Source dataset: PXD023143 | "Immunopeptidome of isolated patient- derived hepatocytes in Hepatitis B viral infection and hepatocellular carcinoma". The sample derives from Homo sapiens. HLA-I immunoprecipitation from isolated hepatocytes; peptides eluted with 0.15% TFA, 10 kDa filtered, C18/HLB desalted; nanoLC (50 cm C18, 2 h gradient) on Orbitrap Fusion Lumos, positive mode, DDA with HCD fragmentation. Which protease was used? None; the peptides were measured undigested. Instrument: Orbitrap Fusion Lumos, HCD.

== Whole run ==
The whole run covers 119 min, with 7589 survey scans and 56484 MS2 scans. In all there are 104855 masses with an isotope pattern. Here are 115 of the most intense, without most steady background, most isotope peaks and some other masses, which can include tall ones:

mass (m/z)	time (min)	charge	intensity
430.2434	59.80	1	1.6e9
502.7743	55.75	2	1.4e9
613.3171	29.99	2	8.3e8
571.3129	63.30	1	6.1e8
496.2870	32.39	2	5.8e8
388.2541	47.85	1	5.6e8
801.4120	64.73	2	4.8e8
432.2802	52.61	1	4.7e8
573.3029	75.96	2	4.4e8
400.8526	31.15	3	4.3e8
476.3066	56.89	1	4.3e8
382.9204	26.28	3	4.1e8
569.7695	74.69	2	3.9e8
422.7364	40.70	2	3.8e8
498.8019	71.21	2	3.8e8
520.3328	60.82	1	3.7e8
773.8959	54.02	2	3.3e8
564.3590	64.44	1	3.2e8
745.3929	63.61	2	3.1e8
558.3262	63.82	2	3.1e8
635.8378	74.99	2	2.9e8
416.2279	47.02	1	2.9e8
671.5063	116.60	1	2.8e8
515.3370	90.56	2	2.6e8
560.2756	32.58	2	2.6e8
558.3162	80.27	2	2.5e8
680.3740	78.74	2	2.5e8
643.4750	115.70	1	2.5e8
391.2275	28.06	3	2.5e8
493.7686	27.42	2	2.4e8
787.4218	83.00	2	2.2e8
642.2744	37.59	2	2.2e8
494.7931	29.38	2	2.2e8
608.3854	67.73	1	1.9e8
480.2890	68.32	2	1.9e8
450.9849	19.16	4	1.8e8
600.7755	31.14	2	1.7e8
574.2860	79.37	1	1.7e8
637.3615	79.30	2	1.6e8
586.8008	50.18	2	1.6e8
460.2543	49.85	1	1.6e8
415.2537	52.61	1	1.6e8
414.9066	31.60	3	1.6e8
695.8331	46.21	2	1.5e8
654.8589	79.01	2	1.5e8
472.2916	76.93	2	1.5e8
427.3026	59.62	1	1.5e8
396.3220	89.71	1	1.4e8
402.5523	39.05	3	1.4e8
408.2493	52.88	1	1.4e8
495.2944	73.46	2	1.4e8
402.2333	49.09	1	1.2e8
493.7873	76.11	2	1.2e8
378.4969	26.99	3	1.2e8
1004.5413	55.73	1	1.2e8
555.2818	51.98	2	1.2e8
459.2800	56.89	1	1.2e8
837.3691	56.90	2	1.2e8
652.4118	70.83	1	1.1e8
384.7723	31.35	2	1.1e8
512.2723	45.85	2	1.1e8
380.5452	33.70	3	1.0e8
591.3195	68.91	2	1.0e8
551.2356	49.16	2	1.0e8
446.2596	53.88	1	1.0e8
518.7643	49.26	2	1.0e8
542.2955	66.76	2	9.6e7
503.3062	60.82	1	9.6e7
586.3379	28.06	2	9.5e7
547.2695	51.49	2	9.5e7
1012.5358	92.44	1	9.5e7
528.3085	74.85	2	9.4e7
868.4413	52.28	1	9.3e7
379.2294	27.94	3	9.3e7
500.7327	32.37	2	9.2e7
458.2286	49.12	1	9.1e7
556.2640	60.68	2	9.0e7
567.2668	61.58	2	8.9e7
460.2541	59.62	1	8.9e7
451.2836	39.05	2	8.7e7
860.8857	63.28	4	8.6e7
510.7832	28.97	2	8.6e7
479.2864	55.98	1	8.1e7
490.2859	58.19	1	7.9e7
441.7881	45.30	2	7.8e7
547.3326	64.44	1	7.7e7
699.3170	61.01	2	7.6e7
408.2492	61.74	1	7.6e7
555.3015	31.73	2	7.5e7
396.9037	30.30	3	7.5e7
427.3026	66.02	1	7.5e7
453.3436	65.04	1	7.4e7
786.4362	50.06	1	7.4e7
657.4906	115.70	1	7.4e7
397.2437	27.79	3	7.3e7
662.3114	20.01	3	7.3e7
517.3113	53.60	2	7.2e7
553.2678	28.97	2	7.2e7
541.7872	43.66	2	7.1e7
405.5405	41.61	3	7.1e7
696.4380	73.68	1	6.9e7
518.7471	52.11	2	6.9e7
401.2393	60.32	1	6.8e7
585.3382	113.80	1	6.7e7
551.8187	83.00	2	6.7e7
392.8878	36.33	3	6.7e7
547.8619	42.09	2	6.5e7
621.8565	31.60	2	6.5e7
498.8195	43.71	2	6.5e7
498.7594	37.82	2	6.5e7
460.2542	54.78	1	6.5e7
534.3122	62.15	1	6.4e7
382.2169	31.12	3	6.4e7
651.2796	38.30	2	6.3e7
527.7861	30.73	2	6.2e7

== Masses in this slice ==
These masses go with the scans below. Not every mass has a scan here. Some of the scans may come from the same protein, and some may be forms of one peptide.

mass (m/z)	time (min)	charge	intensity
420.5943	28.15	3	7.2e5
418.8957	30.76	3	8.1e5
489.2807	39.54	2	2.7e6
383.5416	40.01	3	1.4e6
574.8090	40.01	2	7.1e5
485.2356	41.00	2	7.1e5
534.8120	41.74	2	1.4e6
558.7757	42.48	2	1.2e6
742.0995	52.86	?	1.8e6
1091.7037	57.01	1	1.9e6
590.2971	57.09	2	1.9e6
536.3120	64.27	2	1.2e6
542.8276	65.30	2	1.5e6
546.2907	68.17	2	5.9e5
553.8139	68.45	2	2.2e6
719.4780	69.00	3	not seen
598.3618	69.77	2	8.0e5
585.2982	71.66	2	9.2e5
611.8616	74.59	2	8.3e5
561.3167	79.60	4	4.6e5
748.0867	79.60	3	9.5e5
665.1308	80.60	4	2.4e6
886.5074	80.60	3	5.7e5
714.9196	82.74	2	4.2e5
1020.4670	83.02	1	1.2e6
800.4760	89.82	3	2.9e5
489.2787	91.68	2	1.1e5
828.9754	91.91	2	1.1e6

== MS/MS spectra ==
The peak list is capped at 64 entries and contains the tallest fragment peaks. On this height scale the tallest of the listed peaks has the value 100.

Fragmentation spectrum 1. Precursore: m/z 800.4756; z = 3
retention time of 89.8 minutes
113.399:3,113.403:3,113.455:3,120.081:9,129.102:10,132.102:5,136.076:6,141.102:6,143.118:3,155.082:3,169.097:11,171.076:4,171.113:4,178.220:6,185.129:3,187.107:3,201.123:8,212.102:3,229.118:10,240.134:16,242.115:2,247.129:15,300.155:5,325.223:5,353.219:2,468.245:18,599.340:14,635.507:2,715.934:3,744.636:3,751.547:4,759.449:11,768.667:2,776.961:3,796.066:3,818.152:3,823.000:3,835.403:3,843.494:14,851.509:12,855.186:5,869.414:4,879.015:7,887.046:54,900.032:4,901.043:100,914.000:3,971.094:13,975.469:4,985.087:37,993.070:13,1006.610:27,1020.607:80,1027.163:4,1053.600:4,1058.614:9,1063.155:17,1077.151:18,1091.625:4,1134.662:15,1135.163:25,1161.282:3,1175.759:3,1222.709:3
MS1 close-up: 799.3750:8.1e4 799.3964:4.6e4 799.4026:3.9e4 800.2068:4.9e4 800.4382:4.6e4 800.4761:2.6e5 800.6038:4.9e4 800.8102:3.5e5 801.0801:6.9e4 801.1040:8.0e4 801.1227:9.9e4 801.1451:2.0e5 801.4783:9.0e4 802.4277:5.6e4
Shortlist: {"GLLPGARGTQLLPRLTGVPAALDL": 0.90}
Matched peaks: 132.102 y1+, 141.102 int(PA-CO), 143.118 a2+, 155.082 int(PG), 169.097 int(PA), 171.113 b2+, 185.129 int(AL), 229.118 y2-H2O+, 240.134 int(PAA), 247.129 y2+, 300.155 int(ALD), 353.219 int(PAAL), 468.245 int(PAALD), 599.340 y6+, 715.934 b14++, 823.000 b16++, 851.509 b17++, 901.043 b18++, 985.087 b20++, 1020.607 b21++, 1058.614 y21++, 1077.151 b22++, 1134.662 b23++, 1135.163 b23++ M+1, 1222.709 y12+

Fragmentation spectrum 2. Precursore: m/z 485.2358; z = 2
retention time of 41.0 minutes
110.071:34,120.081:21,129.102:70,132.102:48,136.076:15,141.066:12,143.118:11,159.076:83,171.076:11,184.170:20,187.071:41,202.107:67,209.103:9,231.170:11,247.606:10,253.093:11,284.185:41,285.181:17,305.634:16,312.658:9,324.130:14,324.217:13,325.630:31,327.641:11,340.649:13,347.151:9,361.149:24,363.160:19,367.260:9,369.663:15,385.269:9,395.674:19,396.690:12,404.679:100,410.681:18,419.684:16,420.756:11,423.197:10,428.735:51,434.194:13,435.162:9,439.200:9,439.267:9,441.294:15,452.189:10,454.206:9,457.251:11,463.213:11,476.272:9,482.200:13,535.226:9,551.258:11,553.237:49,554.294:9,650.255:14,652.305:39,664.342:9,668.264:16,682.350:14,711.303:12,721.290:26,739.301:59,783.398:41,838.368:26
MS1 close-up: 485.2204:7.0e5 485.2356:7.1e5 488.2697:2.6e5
Shortlist: {"DATQDHAVL": 0.99}
Matched peaks: 110.071 immonium H, 132.102 y1+, 159.076 a2+, 187.071 b2+, 231.170 y2+, 324.130 int(DHA), 325.630 b6-H2O++, 361.149 b7-H2O++, 410.681 b8-H2O++, 419.684 b8++, 423.197 int(DHAV), 439.267 y4+, 452.189 int(QDHA), 482.200 int(TQDH), 554.294 y5+, 650.255 b6-H2O+, 664.342 y6-H2O+, 668.264 b6+, 682.350 y6+, 711.303 a7+, 721.290 b7-H2O+, 739.301 b7+, 783.398 y7+, 838.368 b8+

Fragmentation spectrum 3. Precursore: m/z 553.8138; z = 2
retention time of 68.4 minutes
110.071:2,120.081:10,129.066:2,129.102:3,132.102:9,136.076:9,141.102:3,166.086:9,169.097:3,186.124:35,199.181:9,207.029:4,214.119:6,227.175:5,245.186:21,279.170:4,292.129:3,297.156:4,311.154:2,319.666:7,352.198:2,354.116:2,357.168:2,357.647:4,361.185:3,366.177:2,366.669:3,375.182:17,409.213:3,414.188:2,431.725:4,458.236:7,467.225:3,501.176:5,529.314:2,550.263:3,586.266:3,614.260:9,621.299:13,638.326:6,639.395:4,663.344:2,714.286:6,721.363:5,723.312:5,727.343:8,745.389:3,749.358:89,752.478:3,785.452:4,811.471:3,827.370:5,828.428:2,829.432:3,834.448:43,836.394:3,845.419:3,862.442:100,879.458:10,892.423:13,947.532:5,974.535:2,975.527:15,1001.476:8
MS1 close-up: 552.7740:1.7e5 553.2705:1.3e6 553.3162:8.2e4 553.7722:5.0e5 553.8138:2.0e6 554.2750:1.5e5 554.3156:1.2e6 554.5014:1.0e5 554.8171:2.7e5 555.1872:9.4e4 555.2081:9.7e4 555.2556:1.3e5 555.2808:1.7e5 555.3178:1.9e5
Shortlist: {"TRAEYQILL": 0.98}
Matched peaks: 132.102 y1+, 136.076 immonium Y, 227.175 y2-H2O+, 245.186 y2+, 292.129 int(YQ), 311.154 b5++, 366.177 b6-H2O++, 366.669 b6-NH3++, 375.182 b6++, 431.725 b7++, 458.236 b4+, 621.299 b5+, 721.363 a6+, 749.358 b6+, 834.448 a7+, 845.419 b7-NH3+, 862.442 b7+, 947.532 a8+, 975.527 b8+

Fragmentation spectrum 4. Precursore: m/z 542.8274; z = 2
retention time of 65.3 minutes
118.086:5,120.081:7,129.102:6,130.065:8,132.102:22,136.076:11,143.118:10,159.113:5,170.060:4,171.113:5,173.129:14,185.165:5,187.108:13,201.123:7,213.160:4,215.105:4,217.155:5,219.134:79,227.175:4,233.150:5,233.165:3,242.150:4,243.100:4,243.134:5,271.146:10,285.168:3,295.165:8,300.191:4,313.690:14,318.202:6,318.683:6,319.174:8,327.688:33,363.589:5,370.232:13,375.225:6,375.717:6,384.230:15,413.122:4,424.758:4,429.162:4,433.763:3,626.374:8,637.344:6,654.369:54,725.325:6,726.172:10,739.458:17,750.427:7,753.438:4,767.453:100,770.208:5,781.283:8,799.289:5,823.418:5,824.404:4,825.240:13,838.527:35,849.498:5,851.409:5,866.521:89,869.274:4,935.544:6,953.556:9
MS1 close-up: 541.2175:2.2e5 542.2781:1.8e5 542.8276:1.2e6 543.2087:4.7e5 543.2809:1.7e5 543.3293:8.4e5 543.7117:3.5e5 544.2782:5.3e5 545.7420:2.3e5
Shortlist: {"QRQQLLVSL": 0.99}
Matched peaks: 132.102 y1+, 159.113 int(VS-CO), 185.165 int(LV-CO), 187.108 int(VS), 201.123 y2-H2O+, 213.160 int(LV), 219.134 y2+, 227.175 int(LL), 242.150 int(QL), 271.146 b4++, 285.168 b2+, 300.191 y3-H2O+, 318.202 y3+, 318.683 b5-H2O++, 319.174 b5-NH3++, 327.688 b5++, 375.225 b6-H2O++, 375.717 b6-NH3++, 384.230 b6++, 424.758 b7-H2O++, 433.763 b7++, 626.374 a5+, 637.344 b5-NH3+, 654.369 b5+, 739.458 a6+, 750.427 b6-NH3+, 767.453 b6+, 838.527 a7+, 849.498 b7-NH3+, 866.521 b7+, 935.544 b8-H2O+, 953.556 b8+

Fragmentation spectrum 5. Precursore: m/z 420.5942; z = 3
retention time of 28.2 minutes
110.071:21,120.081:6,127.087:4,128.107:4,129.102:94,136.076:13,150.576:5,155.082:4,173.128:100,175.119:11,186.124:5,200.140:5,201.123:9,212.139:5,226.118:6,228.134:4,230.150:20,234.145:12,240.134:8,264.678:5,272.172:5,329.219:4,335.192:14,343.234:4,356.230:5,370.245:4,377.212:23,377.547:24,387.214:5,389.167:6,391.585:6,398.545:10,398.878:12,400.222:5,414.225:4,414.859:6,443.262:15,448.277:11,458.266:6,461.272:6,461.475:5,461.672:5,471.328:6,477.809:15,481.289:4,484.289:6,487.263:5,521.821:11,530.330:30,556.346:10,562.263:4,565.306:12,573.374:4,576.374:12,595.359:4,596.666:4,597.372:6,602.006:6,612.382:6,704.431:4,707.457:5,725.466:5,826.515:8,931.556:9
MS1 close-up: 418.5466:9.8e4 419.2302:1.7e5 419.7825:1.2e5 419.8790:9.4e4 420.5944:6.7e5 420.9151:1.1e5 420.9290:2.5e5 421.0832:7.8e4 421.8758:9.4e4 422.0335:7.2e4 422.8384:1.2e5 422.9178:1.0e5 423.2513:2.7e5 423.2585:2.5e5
Shortlist: {"SIKNIQKITKS": 0.99}
Matched peaks: 173.128 a2+, 201.123 b2+, 234.145 y2+, 329.219 b3+, 335.192 y3+, 343.234 int(KIT), 356.230 int(IKN), 370.245 int(IQK), 391.585 y10+++, 443.262 b4+, 448.277 y4+, 471.328 int(KITK), 484.289 int(KNIQ), 521.821 y9-NH3++, 530.330 y9++, 556.346 b5+, 576.374 y5+, 704.431 y6+, 931.556 y8+

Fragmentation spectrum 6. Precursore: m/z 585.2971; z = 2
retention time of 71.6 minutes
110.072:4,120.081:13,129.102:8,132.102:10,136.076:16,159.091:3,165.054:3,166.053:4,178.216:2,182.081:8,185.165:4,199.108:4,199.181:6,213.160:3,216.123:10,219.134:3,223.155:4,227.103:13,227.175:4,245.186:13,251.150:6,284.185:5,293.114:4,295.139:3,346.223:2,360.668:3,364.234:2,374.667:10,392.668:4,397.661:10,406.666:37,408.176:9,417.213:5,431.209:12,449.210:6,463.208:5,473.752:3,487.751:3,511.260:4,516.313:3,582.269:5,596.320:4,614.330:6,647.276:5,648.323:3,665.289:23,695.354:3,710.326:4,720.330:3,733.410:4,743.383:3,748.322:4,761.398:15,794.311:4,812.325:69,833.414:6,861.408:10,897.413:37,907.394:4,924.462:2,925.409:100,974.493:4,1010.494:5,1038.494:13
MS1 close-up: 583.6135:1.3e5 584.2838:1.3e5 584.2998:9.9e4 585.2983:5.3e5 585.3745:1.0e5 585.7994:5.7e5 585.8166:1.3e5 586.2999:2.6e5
Shortlist: {"ERDTYM(+15.99)LLL": 0.99}
Matched peaks: 132.102 y1+, 136.076 immonium Y, 227.175 y2-H2O+, 245.186 y2+, 397.661 b6-H2O++, 406.666 b6++, 463.208 b7++, 647.276 b5-H2O+, 665.289 b5+, 748.322 b6-CH4SO+, 794.311 b6-H2O+, 812.325 b6+, 861.408 b7-CH4SO+, 897.413 a7+, 907.394 b7-H2O+, 925.409 b7+, 974.493 b8-CH4SO+, 1010.494 a8+, 1038.494 b8+
Probably co-isolated: HLISYFPEY, charge 2, m/z 584.79; its peaks: 182.081 y1+, 251.150 b2+, 364.234 b3+, 408.176 y3+, 614.330 b5+, 761.398 b6+

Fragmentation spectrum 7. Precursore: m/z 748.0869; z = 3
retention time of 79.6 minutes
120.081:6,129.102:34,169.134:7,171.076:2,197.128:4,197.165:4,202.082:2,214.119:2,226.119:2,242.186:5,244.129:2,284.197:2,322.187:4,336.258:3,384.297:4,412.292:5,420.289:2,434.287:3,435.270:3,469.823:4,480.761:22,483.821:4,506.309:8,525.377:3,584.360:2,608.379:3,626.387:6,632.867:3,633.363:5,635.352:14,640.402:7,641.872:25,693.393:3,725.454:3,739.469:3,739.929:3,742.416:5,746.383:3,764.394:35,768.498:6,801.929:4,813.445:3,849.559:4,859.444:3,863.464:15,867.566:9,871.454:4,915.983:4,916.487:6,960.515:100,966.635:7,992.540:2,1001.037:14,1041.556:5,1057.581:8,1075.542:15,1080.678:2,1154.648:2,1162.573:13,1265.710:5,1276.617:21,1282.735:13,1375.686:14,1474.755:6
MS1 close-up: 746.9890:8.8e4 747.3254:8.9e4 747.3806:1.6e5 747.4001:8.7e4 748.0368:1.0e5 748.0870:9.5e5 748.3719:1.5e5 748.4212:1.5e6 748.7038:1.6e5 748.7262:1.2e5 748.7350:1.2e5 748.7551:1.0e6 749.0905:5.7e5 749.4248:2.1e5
Shortlist: {"KLGILDKVVNSDPVEEAIRF": 0.99}
Matched peaks: 120.081 immonium F, 169.134 int(PV-CO), 197.128 int(PV), 202.082 int(NS), 214.119 int(VN), 242.186 b2+, 244.129 int(DK), 284.197 int(LGI), 322.187 y2+, 384.297 a4+, 412.292 b4+, 434.287 b8++, 435.270 y3+, 480.761 y8++, 483.821 b9++, 506.309 y4+, 525.377 b5+, 584.360 b11++, 632.867 b12-H2O++, 633.363 b12-NH3++, 635.352 y5+, 640.402 b6+, 641.872 b12++, 739.929 b14++, 742.416 parent-NH3+++, 746.383 y6-H2O+, 764.394 y6+, 768.498 b7+, 801.929 y14++, 849.559 b8-H2O+, 859.444 y15++, 863.464 y7+, 867.566 b8+, 915.983 y16++, 916.487 y16++ M+1, 960.515 y8+, 966.635 b9+, 1001.037 y18++, 1057.581 y19++, 1075.542 y9+, 1080.678 b10+, 1162.573 y10+, 1265.710 b12-NH3+, 1276.617 y11+, 1282.735 b12+, 1375.686 y12+, 1474.755 y13+

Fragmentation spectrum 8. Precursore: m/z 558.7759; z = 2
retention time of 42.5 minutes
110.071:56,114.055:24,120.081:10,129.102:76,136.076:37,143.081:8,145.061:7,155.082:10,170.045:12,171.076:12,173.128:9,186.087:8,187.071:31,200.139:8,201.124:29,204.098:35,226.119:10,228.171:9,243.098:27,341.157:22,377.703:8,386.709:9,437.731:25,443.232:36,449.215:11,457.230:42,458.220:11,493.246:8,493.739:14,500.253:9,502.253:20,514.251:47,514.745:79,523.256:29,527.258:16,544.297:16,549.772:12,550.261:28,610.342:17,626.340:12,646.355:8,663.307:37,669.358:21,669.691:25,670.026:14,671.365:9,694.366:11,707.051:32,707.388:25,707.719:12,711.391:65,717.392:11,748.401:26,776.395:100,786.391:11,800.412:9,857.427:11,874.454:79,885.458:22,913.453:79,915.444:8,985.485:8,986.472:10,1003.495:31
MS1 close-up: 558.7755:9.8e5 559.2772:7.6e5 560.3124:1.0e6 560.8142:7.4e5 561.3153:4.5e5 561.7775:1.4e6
Shortlist: {"(+42.01)-AEYTRLHNA": 0.99}
Matched peaks: 110.071 immonium H, 114.055 b1+, 136.076 immonium Y, 186.087 y2-H2O+, 187.071 y2-NH3+, 204.098 y2+, 243.098 b2+, 341.157 y3+, 437.731 y7++, 457.230 b7++, 493.246 y8-H2O++, 493.739 y8-NH3++, 502.253 y8++, 514.251 b8++, 549.772 parent-H2O++, 550.261 parent-NH3++, 610.342 y5+, 663.307 b5+, 694.366 y6-NH3+, 711.391 y6+, 748.401 a6+, 776.395 b6+, 857.427 y7-NH3+, 874.454 y7+, 885.458 a7+, 913.453 b7+, 985.485 y8-H2O+, 986.472 y8-NH3+, 1003.495 y8+

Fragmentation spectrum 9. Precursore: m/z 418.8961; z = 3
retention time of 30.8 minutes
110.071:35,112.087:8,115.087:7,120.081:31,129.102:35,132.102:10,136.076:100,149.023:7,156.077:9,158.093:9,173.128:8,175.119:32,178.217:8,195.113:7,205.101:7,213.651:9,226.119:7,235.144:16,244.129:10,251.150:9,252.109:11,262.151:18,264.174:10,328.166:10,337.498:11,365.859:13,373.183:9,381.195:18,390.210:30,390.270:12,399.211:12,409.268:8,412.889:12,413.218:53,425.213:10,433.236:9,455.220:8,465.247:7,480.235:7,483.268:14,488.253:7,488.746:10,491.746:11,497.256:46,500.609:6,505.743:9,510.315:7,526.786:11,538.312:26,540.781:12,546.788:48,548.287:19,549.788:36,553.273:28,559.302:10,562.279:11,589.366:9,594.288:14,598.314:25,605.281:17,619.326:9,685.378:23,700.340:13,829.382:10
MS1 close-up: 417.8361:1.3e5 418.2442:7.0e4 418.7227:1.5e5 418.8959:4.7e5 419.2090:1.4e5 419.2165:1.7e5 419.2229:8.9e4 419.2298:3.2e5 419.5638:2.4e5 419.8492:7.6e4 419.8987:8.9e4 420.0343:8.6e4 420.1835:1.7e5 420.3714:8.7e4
Shortlist: {"RIREFYQSR": 0.99}
Matched peaks: 112.087 immonium R-NH3, 120.081 immonium F, 136.076 immonium Y, 158.093 y1-NH3+, 175.119 y1+, 213.651 b3++, 262.151 y2+, 373.183 y3-NH3+, 390.210 y3+, 409.268 b3-NH3+, 412.889 parent-H2O+++, 413.218 parent-NH3+++, 433.236 b6++, 538.312 b4-NH3+, 540.781 b8++, 549.788 y8++, 553.273 y4+, 685.378 b5-NH3+, 700.340 y5+, 829.382 y6+

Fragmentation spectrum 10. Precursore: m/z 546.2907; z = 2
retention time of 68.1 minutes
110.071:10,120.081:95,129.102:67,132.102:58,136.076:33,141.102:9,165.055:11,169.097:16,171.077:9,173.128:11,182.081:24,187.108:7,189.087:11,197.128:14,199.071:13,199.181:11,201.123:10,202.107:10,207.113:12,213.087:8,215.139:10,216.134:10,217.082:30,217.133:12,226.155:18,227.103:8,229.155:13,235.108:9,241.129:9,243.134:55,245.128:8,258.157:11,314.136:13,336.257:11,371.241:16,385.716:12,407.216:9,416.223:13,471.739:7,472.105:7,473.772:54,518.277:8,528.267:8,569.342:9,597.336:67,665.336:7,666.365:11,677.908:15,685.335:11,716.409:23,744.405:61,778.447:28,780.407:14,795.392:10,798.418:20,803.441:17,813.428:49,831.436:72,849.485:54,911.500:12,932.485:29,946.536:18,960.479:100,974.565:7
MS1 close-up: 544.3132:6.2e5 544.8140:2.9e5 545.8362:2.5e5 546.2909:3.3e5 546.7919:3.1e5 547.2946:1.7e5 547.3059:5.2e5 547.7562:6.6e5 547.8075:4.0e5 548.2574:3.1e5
Shortlist: {"TRLPEFSEL": 0.99}
Matched peaks: 120.081 immonium F, 132.102 y1+, 189.087 int(SE-CO), 199.071 int(SE-H2O), 207.113 int(FS-CO), 217.082 int(SE), 227.103 int(PE), 235.108 int(FS), 241.129 b2-NH3+, 243.134 y2-H2O+, 258.157 b2+, 371.241 b3+, 407.216 b7-H2O++, 416.223 b7++, 471.739 b8-H2O++, 569.342 a5+, 597.336 b5+, 716.409 a6+, 744.405 b6+, 803.441 a7+, 813.428 b7-H2O+, 831.436 b7+, 932.485 a8+, 960.479 b8+

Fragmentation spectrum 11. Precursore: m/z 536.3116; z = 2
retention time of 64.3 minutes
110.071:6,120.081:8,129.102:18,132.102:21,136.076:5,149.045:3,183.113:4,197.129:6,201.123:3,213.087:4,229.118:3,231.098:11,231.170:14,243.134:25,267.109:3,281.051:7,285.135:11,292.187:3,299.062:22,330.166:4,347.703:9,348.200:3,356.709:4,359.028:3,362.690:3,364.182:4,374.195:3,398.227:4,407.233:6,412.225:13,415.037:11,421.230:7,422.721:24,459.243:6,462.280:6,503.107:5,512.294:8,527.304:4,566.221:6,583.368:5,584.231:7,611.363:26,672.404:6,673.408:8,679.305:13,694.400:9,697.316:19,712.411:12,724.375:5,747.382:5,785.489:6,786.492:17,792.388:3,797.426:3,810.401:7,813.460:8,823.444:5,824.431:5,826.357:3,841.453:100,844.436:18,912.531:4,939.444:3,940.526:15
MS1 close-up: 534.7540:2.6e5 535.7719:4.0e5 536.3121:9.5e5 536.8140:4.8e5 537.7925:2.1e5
Shortlist: {"QRNLVTEVL": 0.98}
Matched peaks: 132.102 y1+, 183.113 int(VT-H2O), 201.123 int(VT), 213.087 int(TE-H2O), 229.118 int(EV), 231.098 int(TE), 231.170 y2+, 330.166 int(VTE), 347.703 b6-H2O++, 356.709 b6++, 412.225 b7-H2O++, 421.230 b7++, 512.294 b4+, 527.304 parent-H2O++, 583.368 a5+, 611.363 b5+, 673.408 y6+, 694.400 b6-H2O+, 712.411 b6+, 813.460 a7+, 823.444 b7-H2O+, 824.431 b7-NH3+, 841.453 b7+, 912.531 a8+, 940.526 b8+
Probably co-isolated: EHSETIIEL, charge 2, m/z 535.77; its peaks: 267.109 b2+, 584.231 b5+, 697.316 b6+, 810.401 b7+, 939.444 b8+

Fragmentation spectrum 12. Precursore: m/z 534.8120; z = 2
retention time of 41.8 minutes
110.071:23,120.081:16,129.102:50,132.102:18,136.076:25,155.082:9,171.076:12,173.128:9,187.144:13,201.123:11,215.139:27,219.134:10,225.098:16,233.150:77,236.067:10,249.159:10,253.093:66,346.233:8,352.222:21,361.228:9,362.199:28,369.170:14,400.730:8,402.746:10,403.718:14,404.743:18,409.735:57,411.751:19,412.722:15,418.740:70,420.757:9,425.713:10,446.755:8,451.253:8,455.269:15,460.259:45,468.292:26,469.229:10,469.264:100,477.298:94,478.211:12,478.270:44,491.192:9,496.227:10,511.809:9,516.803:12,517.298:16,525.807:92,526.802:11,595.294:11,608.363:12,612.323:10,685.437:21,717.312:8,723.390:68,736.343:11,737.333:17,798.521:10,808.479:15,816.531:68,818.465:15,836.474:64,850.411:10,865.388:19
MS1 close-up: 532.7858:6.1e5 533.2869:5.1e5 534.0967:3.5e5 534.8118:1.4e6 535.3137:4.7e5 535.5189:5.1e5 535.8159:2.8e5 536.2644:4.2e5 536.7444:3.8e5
Shortlist: {"DHSRVKLTL": 0.99}
Matched peaks: 110.071 immonium H, 132.102 y1+, 215.139 y2-H2O+, 225.098 a2+, 233.150 y2+, 253.093 b2+, 346.233 y3+, 362.199 b6++, 409.735 b7-H2O++, 418.740 b7++, 460.259 b8-H2O++, 468.292 y8-H2O++, 469.264 b8++, 477.298 y8++, 478.211 b4-H2O+, 496.227 b4+, 525.807 parent-H2O++, 595.294 b5+, 723.390 b6+, 798.521 y7-H2O+, 808.479 a7+, 816.531 y7+, 818.465 b7-H2O+, 836.474 b7+

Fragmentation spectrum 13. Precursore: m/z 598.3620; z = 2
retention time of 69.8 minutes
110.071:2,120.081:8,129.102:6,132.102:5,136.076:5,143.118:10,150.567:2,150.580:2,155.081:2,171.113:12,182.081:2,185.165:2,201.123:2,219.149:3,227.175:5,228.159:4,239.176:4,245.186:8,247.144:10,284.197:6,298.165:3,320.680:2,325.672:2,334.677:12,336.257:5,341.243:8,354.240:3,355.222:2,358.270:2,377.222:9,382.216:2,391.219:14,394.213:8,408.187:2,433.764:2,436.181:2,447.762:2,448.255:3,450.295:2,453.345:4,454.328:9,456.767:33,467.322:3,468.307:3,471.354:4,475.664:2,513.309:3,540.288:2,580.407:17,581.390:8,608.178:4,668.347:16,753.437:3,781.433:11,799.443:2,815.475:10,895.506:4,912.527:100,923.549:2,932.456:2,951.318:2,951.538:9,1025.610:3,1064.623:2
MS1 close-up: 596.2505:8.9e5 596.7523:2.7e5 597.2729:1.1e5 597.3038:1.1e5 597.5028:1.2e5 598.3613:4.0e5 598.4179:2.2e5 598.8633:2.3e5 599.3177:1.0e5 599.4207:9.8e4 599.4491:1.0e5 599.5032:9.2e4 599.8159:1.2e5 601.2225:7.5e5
Relative to scan 1, this peptide measures about 1203.70 Da lighter. The peaks in common include that scan's b2+ and y1+. Moved by the same mass, divided by the ion's charge: that scan's y21++ to 456.767 (y9++ here).
Shortlist: {"GLLPGARGTQLL": 0.90}
Matched peaks: 132.102 y1+, 143.118 a2+, 155.081 int(PG), 171.113 b2+, 227.175 y2-H2O+, 245.186 y2+, 284.197 b3+, 447.762 y9-H2O++, 448.255 y9-NH3++, 456.767 y9++, 513.309 y10++, 540.288 int(PGARGT), 815.475 y8+, 895.506 y9-NH3+, 912.527 y9+, 923.549 a10+, 951.538 b10+, 1025.610 y10+, 1064.623 b11+

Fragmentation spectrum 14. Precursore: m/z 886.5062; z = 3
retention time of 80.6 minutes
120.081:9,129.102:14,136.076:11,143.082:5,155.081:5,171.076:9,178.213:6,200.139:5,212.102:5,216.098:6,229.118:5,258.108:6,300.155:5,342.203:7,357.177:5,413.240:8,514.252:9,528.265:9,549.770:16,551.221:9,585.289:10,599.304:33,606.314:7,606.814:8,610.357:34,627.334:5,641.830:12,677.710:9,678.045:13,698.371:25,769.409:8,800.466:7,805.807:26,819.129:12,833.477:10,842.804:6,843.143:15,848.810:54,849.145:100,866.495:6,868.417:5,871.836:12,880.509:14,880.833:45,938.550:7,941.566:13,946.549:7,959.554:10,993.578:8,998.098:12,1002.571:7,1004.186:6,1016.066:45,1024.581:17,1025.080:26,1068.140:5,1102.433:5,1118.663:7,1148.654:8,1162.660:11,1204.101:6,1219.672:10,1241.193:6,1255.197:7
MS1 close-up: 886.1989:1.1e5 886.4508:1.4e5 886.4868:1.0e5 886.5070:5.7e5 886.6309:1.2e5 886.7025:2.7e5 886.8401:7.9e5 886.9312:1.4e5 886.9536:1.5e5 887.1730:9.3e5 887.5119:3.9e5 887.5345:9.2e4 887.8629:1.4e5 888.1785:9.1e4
Shortlist: {"(+42.01)-AEYTRLHNALALIRLRNPPVNAI": 0.90}
Matched peaks: 136.076 immonium Y, 300.155 y3-NH3+, 514.252 b8++, 549.770 b9++, 606.314 b10++, 606.814 b10++ M+1, 610.357 y6+, 641.830 b11++, 698.371 b12++, 805.807 y21+++, 880.509 y8+, 880.833 parent-NH3+++, 941.566 y17++, 993.578 y9+, 998.098 y18++, 1016.066 b17-NH3++, 1024.581 b17++, 1025.080 b17++ M+1, 1162.660 b20-NH3++, 1219.672 b21-NH3++, 1255.197 b22-NH3++

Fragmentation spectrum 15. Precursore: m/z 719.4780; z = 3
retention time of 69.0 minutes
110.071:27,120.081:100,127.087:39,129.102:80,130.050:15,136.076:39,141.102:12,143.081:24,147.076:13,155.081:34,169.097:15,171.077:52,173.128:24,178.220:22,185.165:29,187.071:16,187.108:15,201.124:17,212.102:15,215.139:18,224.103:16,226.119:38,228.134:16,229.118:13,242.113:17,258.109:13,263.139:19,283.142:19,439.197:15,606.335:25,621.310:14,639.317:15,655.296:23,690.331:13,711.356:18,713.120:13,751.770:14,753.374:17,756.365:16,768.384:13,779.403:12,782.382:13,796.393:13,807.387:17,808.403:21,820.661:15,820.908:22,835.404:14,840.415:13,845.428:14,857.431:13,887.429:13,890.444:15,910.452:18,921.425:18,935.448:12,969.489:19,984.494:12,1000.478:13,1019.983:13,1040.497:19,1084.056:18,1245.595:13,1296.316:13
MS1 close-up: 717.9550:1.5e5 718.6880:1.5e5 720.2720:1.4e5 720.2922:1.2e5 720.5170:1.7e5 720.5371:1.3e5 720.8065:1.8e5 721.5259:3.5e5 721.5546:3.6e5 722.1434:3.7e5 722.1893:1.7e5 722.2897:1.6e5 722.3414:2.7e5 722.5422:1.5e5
Shortlist: no reliable match

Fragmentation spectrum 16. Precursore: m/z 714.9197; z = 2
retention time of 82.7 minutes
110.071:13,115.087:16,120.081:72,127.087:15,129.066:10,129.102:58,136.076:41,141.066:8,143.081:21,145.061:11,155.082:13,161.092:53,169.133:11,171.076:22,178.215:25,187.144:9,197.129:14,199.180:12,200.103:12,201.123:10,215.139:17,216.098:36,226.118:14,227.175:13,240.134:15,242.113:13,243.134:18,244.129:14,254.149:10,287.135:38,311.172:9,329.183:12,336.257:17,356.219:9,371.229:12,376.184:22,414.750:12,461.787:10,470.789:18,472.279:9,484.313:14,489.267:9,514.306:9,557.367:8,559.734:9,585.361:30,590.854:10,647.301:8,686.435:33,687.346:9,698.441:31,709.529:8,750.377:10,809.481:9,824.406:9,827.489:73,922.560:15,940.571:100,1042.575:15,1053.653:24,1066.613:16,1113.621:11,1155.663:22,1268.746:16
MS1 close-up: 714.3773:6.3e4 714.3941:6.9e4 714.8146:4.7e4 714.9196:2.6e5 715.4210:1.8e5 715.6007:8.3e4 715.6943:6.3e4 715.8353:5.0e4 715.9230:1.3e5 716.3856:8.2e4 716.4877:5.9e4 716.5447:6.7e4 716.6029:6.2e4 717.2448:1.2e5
Shortlist: {"ITKELIEIISGAAA": 0.99}
Matched peaks: 143.081 y2-H2O+, 161.092 y2+, 187.144 a2+, 197.129 b2-H2O+, 200.103 int(GAA), 215.139 b2+, 216.098 int(SGA), 287.135 int(SGAA), 329.183 int(ISGA), 356.219 int(ELI), 371.229 int(KEL), 376.184 y5+, 461.787 b8-H2O++, 470.789 b8++, 472.279 b4+, 484.313 int(KELI), 489.267 y6+, 557.367 a5+, 585.361 b5+, 698.441 b6+, 809.481 b7-H2O+, 827.489 b7+, 922.560 b8-H2O+, 940.571 b8+, 1053.653 b9+, 1268.746 b12+

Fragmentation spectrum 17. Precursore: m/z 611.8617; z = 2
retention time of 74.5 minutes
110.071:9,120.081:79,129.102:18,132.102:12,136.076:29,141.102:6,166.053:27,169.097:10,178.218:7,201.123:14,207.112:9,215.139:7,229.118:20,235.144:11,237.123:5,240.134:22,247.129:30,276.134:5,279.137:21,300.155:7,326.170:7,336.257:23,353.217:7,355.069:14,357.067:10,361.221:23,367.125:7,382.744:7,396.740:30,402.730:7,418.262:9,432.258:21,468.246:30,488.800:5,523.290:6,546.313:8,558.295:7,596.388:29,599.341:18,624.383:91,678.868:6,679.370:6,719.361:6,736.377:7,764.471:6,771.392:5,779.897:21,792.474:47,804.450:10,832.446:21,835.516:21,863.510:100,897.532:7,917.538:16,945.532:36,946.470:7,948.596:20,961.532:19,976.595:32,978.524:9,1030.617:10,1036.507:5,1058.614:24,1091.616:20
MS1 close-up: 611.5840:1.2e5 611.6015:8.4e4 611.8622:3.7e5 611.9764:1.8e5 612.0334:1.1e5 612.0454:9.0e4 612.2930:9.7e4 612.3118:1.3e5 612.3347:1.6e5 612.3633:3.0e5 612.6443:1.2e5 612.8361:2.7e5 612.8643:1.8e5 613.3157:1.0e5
Compared with scan 1, the neutral mass is about 1176.70 Da lighter. Shared peaks include that scan's y1+, y2+ and y6+. Shifted by that mass, divided by the ion's charge: that scan's b20++ to 396.740 (b8++ here), b21++ to 432.258 (b9++ here), b22++ to 488.800 (b10++ here), b23++ to 546.313 (b11++ here).
Shortlist: {"PRLTGVPAALDL": 0.95}
Matched peaks: 132.102 y1+, 229.118 y2-H2O+, 240.134 int(PAA), 247.129 y2+, 300.155 int(ALD), 353.217 int(PAAL), 361.221 b7++, 396.740 b8++, 432.258 b9++, 468.246 int(PAALD), 488.800 b10++, 546.313 b11++, 596.388 a6+, 599.341 y6+, 624.383 b6+, 792.474 b8+, 835.516 a9+, 863.510 b9+, 948.596 a10+, 976.595 b10+, 1091.616 b11+

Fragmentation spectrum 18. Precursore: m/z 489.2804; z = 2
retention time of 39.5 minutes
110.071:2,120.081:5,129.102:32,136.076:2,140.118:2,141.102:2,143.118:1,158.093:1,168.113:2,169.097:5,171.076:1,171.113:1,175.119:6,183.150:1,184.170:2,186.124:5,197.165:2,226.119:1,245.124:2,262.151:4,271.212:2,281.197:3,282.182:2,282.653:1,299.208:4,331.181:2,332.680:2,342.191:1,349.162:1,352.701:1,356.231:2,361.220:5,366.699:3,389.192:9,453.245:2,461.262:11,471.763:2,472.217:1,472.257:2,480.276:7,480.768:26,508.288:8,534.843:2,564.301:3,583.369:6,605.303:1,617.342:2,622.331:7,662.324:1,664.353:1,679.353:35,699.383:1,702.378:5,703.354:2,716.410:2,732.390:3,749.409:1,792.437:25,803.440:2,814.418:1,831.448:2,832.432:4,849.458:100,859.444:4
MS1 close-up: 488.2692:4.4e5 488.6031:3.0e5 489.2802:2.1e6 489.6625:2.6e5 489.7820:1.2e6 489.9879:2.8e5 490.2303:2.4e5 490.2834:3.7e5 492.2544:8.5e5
Shortlist: {"KGLGNFVSR": 0.99}
Matched peaks: 120.081 immonium F, 143.118 int(GL-CO), 158.093 y1-NH3+, 168.113 b2-H2O+, 169.097 b2-NH3+, 171.113 int(GL), 175.119 y1+, 186.124 b2+, 245.124 y2-NH3+, 262.151 y2+, 271.212 a3+, 281.197 b3-H2O+, 282.182 b3-NH3+, 299.208 b3+, 356.231 b4+, 361.220 y3+, 453.245 b5-NH3+, 480.276 parent-H2O++, 480.768 parent-NH3++, 508.288 y4+, 605.303 y5-NH3+, 617.342 b6+, 622.331 y5+, 662.324 y6-NH3+, 679.353 y6+, 699.383 b7-NH3+, 716.410 b7+, 792.437 y7+, 803.440 b8+, 831.448 y8-H2O+, 832.432 y8-NH3+, 849.458 y8+

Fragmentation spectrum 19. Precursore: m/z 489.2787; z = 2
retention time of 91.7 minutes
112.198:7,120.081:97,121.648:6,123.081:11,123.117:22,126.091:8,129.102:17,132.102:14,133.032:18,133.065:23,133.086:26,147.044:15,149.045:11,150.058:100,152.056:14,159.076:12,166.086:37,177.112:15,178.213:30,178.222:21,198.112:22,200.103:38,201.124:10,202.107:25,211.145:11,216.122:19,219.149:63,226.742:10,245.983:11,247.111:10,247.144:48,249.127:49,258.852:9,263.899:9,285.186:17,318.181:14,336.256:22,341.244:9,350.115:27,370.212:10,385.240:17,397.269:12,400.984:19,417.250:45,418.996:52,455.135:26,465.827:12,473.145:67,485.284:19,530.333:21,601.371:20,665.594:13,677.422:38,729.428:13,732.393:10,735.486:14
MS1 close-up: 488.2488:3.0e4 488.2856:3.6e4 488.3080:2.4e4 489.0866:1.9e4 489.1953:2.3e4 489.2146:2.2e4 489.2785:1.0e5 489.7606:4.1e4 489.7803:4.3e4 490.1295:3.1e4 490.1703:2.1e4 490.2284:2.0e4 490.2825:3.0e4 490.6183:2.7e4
Shortlist: {"FVIGIAQVM": 0.99}
Matched peaks: 120.081 immonium F, 150.058 y1+, 219.149 a2+, 247.144 b2+, 249.127 y2+, 417.250 b4+, 530.333 b5+, 601.371 b6+, 729.428 b7+

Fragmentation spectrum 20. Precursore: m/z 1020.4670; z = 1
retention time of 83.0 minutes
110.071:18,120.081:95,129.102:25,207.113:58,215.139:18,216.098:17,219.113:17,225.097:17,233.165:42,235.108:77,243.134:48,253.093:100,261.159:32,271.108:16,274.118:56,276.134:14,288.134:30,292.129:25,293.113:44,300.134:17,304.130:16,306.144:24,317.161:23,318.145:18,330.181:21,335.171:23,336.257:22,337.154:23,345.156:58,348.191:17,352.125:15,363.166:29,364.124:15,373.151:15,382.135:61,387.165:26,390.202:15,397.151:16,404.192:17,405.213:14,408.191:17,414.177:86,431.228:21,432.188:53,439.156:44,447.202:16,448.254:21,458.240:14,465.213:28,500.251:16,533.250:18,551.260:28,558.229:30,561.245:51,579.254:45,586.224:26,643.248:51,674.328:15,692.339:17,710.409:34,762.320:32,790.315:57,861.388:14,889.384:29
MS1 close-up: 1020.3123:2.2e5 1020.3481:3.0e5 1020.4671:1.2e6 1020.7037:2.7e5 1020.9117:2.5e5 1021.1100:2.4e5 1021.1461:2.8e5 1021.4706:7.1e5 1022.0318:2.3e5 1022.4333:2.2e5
Shortlist: {"SFAGSFLEY": 0.90}
Matched peaks: 120.081 immonium F, 207.113 a2+, 216.098 int(AGS), 235.108 b2+, 274.118 int(GSF-H2O), 276.134 int(FAG), 292.129 int(GSF), 293.113 y2-H2O+, 306.144 b3+, 330.181 int(SFL-H2O), 335.171 a4+, 345.156 b4-H2O+, 348.191 int(SFL), 363.166 b4+, 390.202 int(FLE), 405.213 int(GSFL), 432.188 b5-H2O+, 579.254 b6-H2O+, 692.339 b7-H2O+

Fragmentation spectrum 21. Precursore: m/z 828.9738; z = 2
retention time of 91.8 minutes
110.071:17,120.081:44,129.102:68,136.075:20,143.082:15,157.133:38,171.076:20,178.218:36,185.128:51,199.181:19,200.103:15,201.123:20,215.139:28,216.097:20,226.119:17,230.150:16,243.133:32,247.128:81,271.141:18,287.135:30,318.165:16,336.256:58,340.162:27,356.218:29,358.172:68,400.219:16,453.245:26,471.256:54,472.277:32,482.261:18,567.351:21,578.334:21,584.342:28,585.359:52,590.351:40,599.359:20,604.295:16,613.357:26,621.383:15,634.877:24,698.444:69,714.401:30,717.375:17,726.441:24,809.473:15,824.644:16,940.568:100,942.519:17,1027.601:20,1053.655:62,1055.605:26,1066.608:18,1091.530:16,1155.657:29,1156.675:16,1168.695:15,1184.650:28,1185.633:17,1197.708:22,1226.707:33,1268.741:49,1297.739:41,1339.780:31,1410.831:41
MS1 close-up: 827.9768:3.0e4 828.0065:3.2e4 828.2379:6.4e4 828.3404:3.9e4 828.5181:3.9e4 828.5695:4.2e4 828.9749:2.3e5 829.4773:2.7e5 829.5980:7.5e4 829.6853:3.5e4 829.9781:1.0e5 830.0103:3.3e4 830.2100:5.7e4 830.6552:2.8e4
Relative to scan 16, this peptide measures about 228.11 Da heavier. Shared peaks include scan 16's b2+, b4+, b5+, b6+, b8+, b9+ and b12+. Moved by the same mass: scan 16's y5+ to 604.295 (y7+ here), y6+ to 717.375 (y8+ here).
Shortlist: {"ITKELIEIISGAAALD": 0.99}
Matched peaks: 200.103 int(GAA), 215.139 b2+, 216.097 int(SGA), 247.128 y2+, 271.141 int(GAAA), 287.135 int(SGAA), 318.165 y3+, 356.218 int(ELI), 472.277 b4+, 567.351 b5-H2O+, 585.359 b5+, 590.351 b11-H2O++, 599.359 b11++, 604.295 y7+, 634.877 b12++, 698.444 b6+, 717.375 y8+, 809.473 b7-H2O+, 940.568 b8+, 1053.655 b9+, 1197.708 b11+, 1268.741 b12+, 1339.780 b13+, 1410.831 b14+

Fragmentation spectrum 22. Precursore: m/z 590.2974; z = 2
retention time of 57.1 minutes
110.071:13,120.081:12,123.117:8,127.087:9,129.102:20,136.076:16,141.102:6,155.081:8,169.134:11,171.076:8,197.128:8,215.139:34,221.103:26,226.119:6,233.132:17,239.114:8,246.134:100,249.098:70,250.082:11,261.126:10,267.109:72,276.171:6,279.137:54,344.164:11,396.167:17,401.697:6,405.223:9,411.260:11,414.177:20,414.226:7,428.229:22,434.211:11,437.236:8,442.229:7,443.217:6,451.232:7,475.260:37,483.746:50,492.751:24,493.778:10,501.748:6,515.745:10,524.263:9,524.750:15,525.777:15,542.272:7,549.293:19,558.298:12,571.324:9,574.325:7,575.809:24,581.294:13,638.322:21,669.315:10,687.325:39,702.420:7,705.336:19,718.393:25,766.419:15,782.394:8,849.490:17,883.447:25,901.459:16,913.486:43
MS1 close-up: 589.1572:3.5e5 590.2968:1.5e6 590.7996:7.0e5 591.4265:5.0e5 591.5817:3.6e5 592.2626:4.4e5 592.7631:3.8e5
Shortlist: {"EHFKYPVM(+15.99)I": 0.99}
Matched peaks: 110.071 immonium H, 120.081 immonium F, 136.076 immonium Y, 169.134 int(PV-CO), 197.128 int(PV), 215.139 y2-CH4SO+, 239.114 a2+, 249.098 b2-H2O+, 261.126 y2-H2O+, 267.109 b2+, 276.171 int(FK), 279.137 y2+, 344.164 b5-H2O++, 396.167 b3-H2O+, 401.697 b6++, 411.260 y4-CH4SO+, 414.177 b3+, 442.229 b7-H2O++, 451.232 b7++, 475.260 y4+, 493.778 y8-CH4SO++, 515.745 b8-H2O++, 524.263 b4-H2O+, 524.750 b8++, 525.777 y8++, 542.272 b4+, 558.298 parent-CH4SO++, 574.325 y5-CH4SO+, 581.294 parent-H2O++, 638.322 y5+, 687.325 b5-H2O+, 702.420 y6-CH4SO+, 705.336 b5+, 766.419 y6+, 849.490 y7-CH4SO+, 883.447 b7-H2O+, 901.459 b7+, 913.486 y7+

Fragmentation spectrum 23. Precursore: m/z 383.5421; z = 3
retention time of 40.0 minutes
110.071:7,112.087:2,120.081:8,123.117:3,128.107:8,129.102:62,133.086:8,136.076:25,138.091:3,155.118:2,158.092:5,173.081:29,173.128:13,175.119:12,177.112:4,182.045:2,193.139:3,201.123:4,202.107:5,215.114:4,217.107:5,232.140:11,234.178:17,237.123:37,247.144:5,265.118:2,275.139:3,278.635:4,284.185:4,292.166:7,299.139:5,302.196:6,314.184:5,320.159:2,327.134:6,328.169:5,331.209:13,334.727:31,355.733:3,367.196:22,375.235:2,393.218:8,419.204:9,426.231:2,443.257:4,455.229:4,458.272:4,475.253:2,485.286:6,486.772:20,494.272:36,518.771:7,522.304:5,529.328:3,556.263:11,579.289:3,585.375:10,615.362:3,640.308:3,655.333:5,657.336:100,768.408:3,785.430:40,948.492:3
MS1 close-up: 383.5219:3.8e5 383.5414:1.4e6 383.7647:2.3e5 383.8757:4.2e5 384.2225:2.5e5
Shortlist: {"VTYKYYVGR": 0.99}
Matched peaks: 112.087 immonium R-NH3, 136.076 immonium Y, 158.092 y1-NH3+, 173.128 a2+, 175.119 y1+, 201.123 b2+, 215.114 y2-NH3+, 232.140 y2+, 237.123 int(TY-CO), 265.118 int(TY), 292.166 int(YK), 299.139 int(YY-CO), 314.184 y3-NH3+, 320.159 int(YVG), 327.134 int(YY), 331.209 y3+, 393.218 y6++, 455.229 int(YKY), 475.253 b4-NH3+, 494.272 y4+, 640.308 y5-NH3+, 657.336 y5+, 768.408 y6-NH3+, 785.430 y6+, 948.492 y7+

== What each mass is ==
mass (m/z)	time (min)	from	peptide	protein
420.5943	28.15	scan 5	SIKNIQKITKS	ATP5F1C
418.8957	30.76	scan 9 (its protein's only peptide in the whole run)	RIREFYQSR	PCGF1 (rests on one peptide)
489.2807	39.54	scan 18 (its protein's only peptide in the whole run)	KGLGNFVSR	GPR155 (rests on one peptide)
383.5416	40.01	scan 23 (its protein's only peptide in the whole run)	VTYKYYVGR	PCID2 (rests on one peptide)
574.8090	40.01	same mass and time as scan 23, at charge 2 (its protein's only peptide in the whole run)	VTYKYYVGR	PCID2 (rests on one peptide)
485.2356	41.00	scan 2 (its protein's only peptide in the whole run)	DATQDHAVL	CGN (rests on one peptide)
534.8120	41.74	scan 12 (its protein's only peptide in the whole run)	DHSRVKLTL	PTPN12 (rests on one peptide)
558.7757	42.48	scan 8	(+42.01)-AEYTRLHNA	EHHADH
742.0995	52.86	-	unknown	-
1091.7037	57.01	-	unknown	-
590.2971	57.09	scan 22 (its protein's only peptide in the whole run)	EHFKYPVM(+15.99)I	ENOSF1 (rests on one peptide)
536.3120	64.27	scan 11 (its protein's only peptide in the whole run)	QRNLVTEVL	REEP6 (rests on one peptide)
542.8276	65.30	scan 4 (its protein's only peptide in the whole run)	QRQQLLVSL	ANAPC2 (rests on one peptide)
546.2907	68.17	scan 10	TRLPEFSEL	TNFAIP2
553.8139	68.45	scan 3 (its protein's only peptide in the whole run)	TRAEYQILL	PGS1 (rests on one peptide)
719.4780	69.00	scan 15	unknown	-
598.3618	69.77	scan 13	GLLPGARGTQLL	EHHADH
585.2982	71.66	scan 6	ERDTYM(+15.99)LLL	TNFAIP2
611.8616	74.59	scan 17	PRLTGVPAALDL	EHHADH
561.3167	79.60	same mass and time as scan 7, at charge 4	KLGILDKVVNSDPVEEAIRF	EHHADH
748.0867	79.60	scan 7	KLGILDKVVNSDPVEEAIRF	EHHADH
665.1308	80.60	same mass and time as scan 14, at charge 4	(+42.01)-AEYTRLHNALALIRLRNPPVNAI	EHHADH
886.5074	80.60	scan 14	(+42.01)-AEYTRLHNALALIRLRNPPVNAI	EHHADH
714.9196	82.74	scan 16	ITKELIEIISGAAA	ATP5F1C
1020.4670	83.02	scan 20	SFAGSFLEY	PWWP3A
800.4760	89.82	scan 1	GLLPGARGTQLLPRLTGVPAALDL	EHHADH
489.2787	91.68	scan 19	FVIGIAQVM	ABCA5
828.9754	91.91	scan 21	ITKELIEIISGAAALD	ATP5F1C

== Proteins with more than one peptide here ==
- Scans 1, 7, 8, 13, 14 and 17: 6 peptides of Peroxisomal bifunctional enzyme (EHHADH, Q08426). These scans cover residues 2-24, 128-151 and 165-184 of its 723 residues.
- Scans 5, 16 and 21: 3 peptides of ATP synthase F(1) complex subunit gamma, mitochondrial (ATP5F1C, P36542). These scans cover residues 37-47 and 283-298 of its 298 residues.
- Scans 6 and 10: 2 peptides of Tumor necrosis factor alpha-induced protein 2 (TNFAIP2, Q03169). These scans cover residues 271-279 and 501-509 of its 654 residues.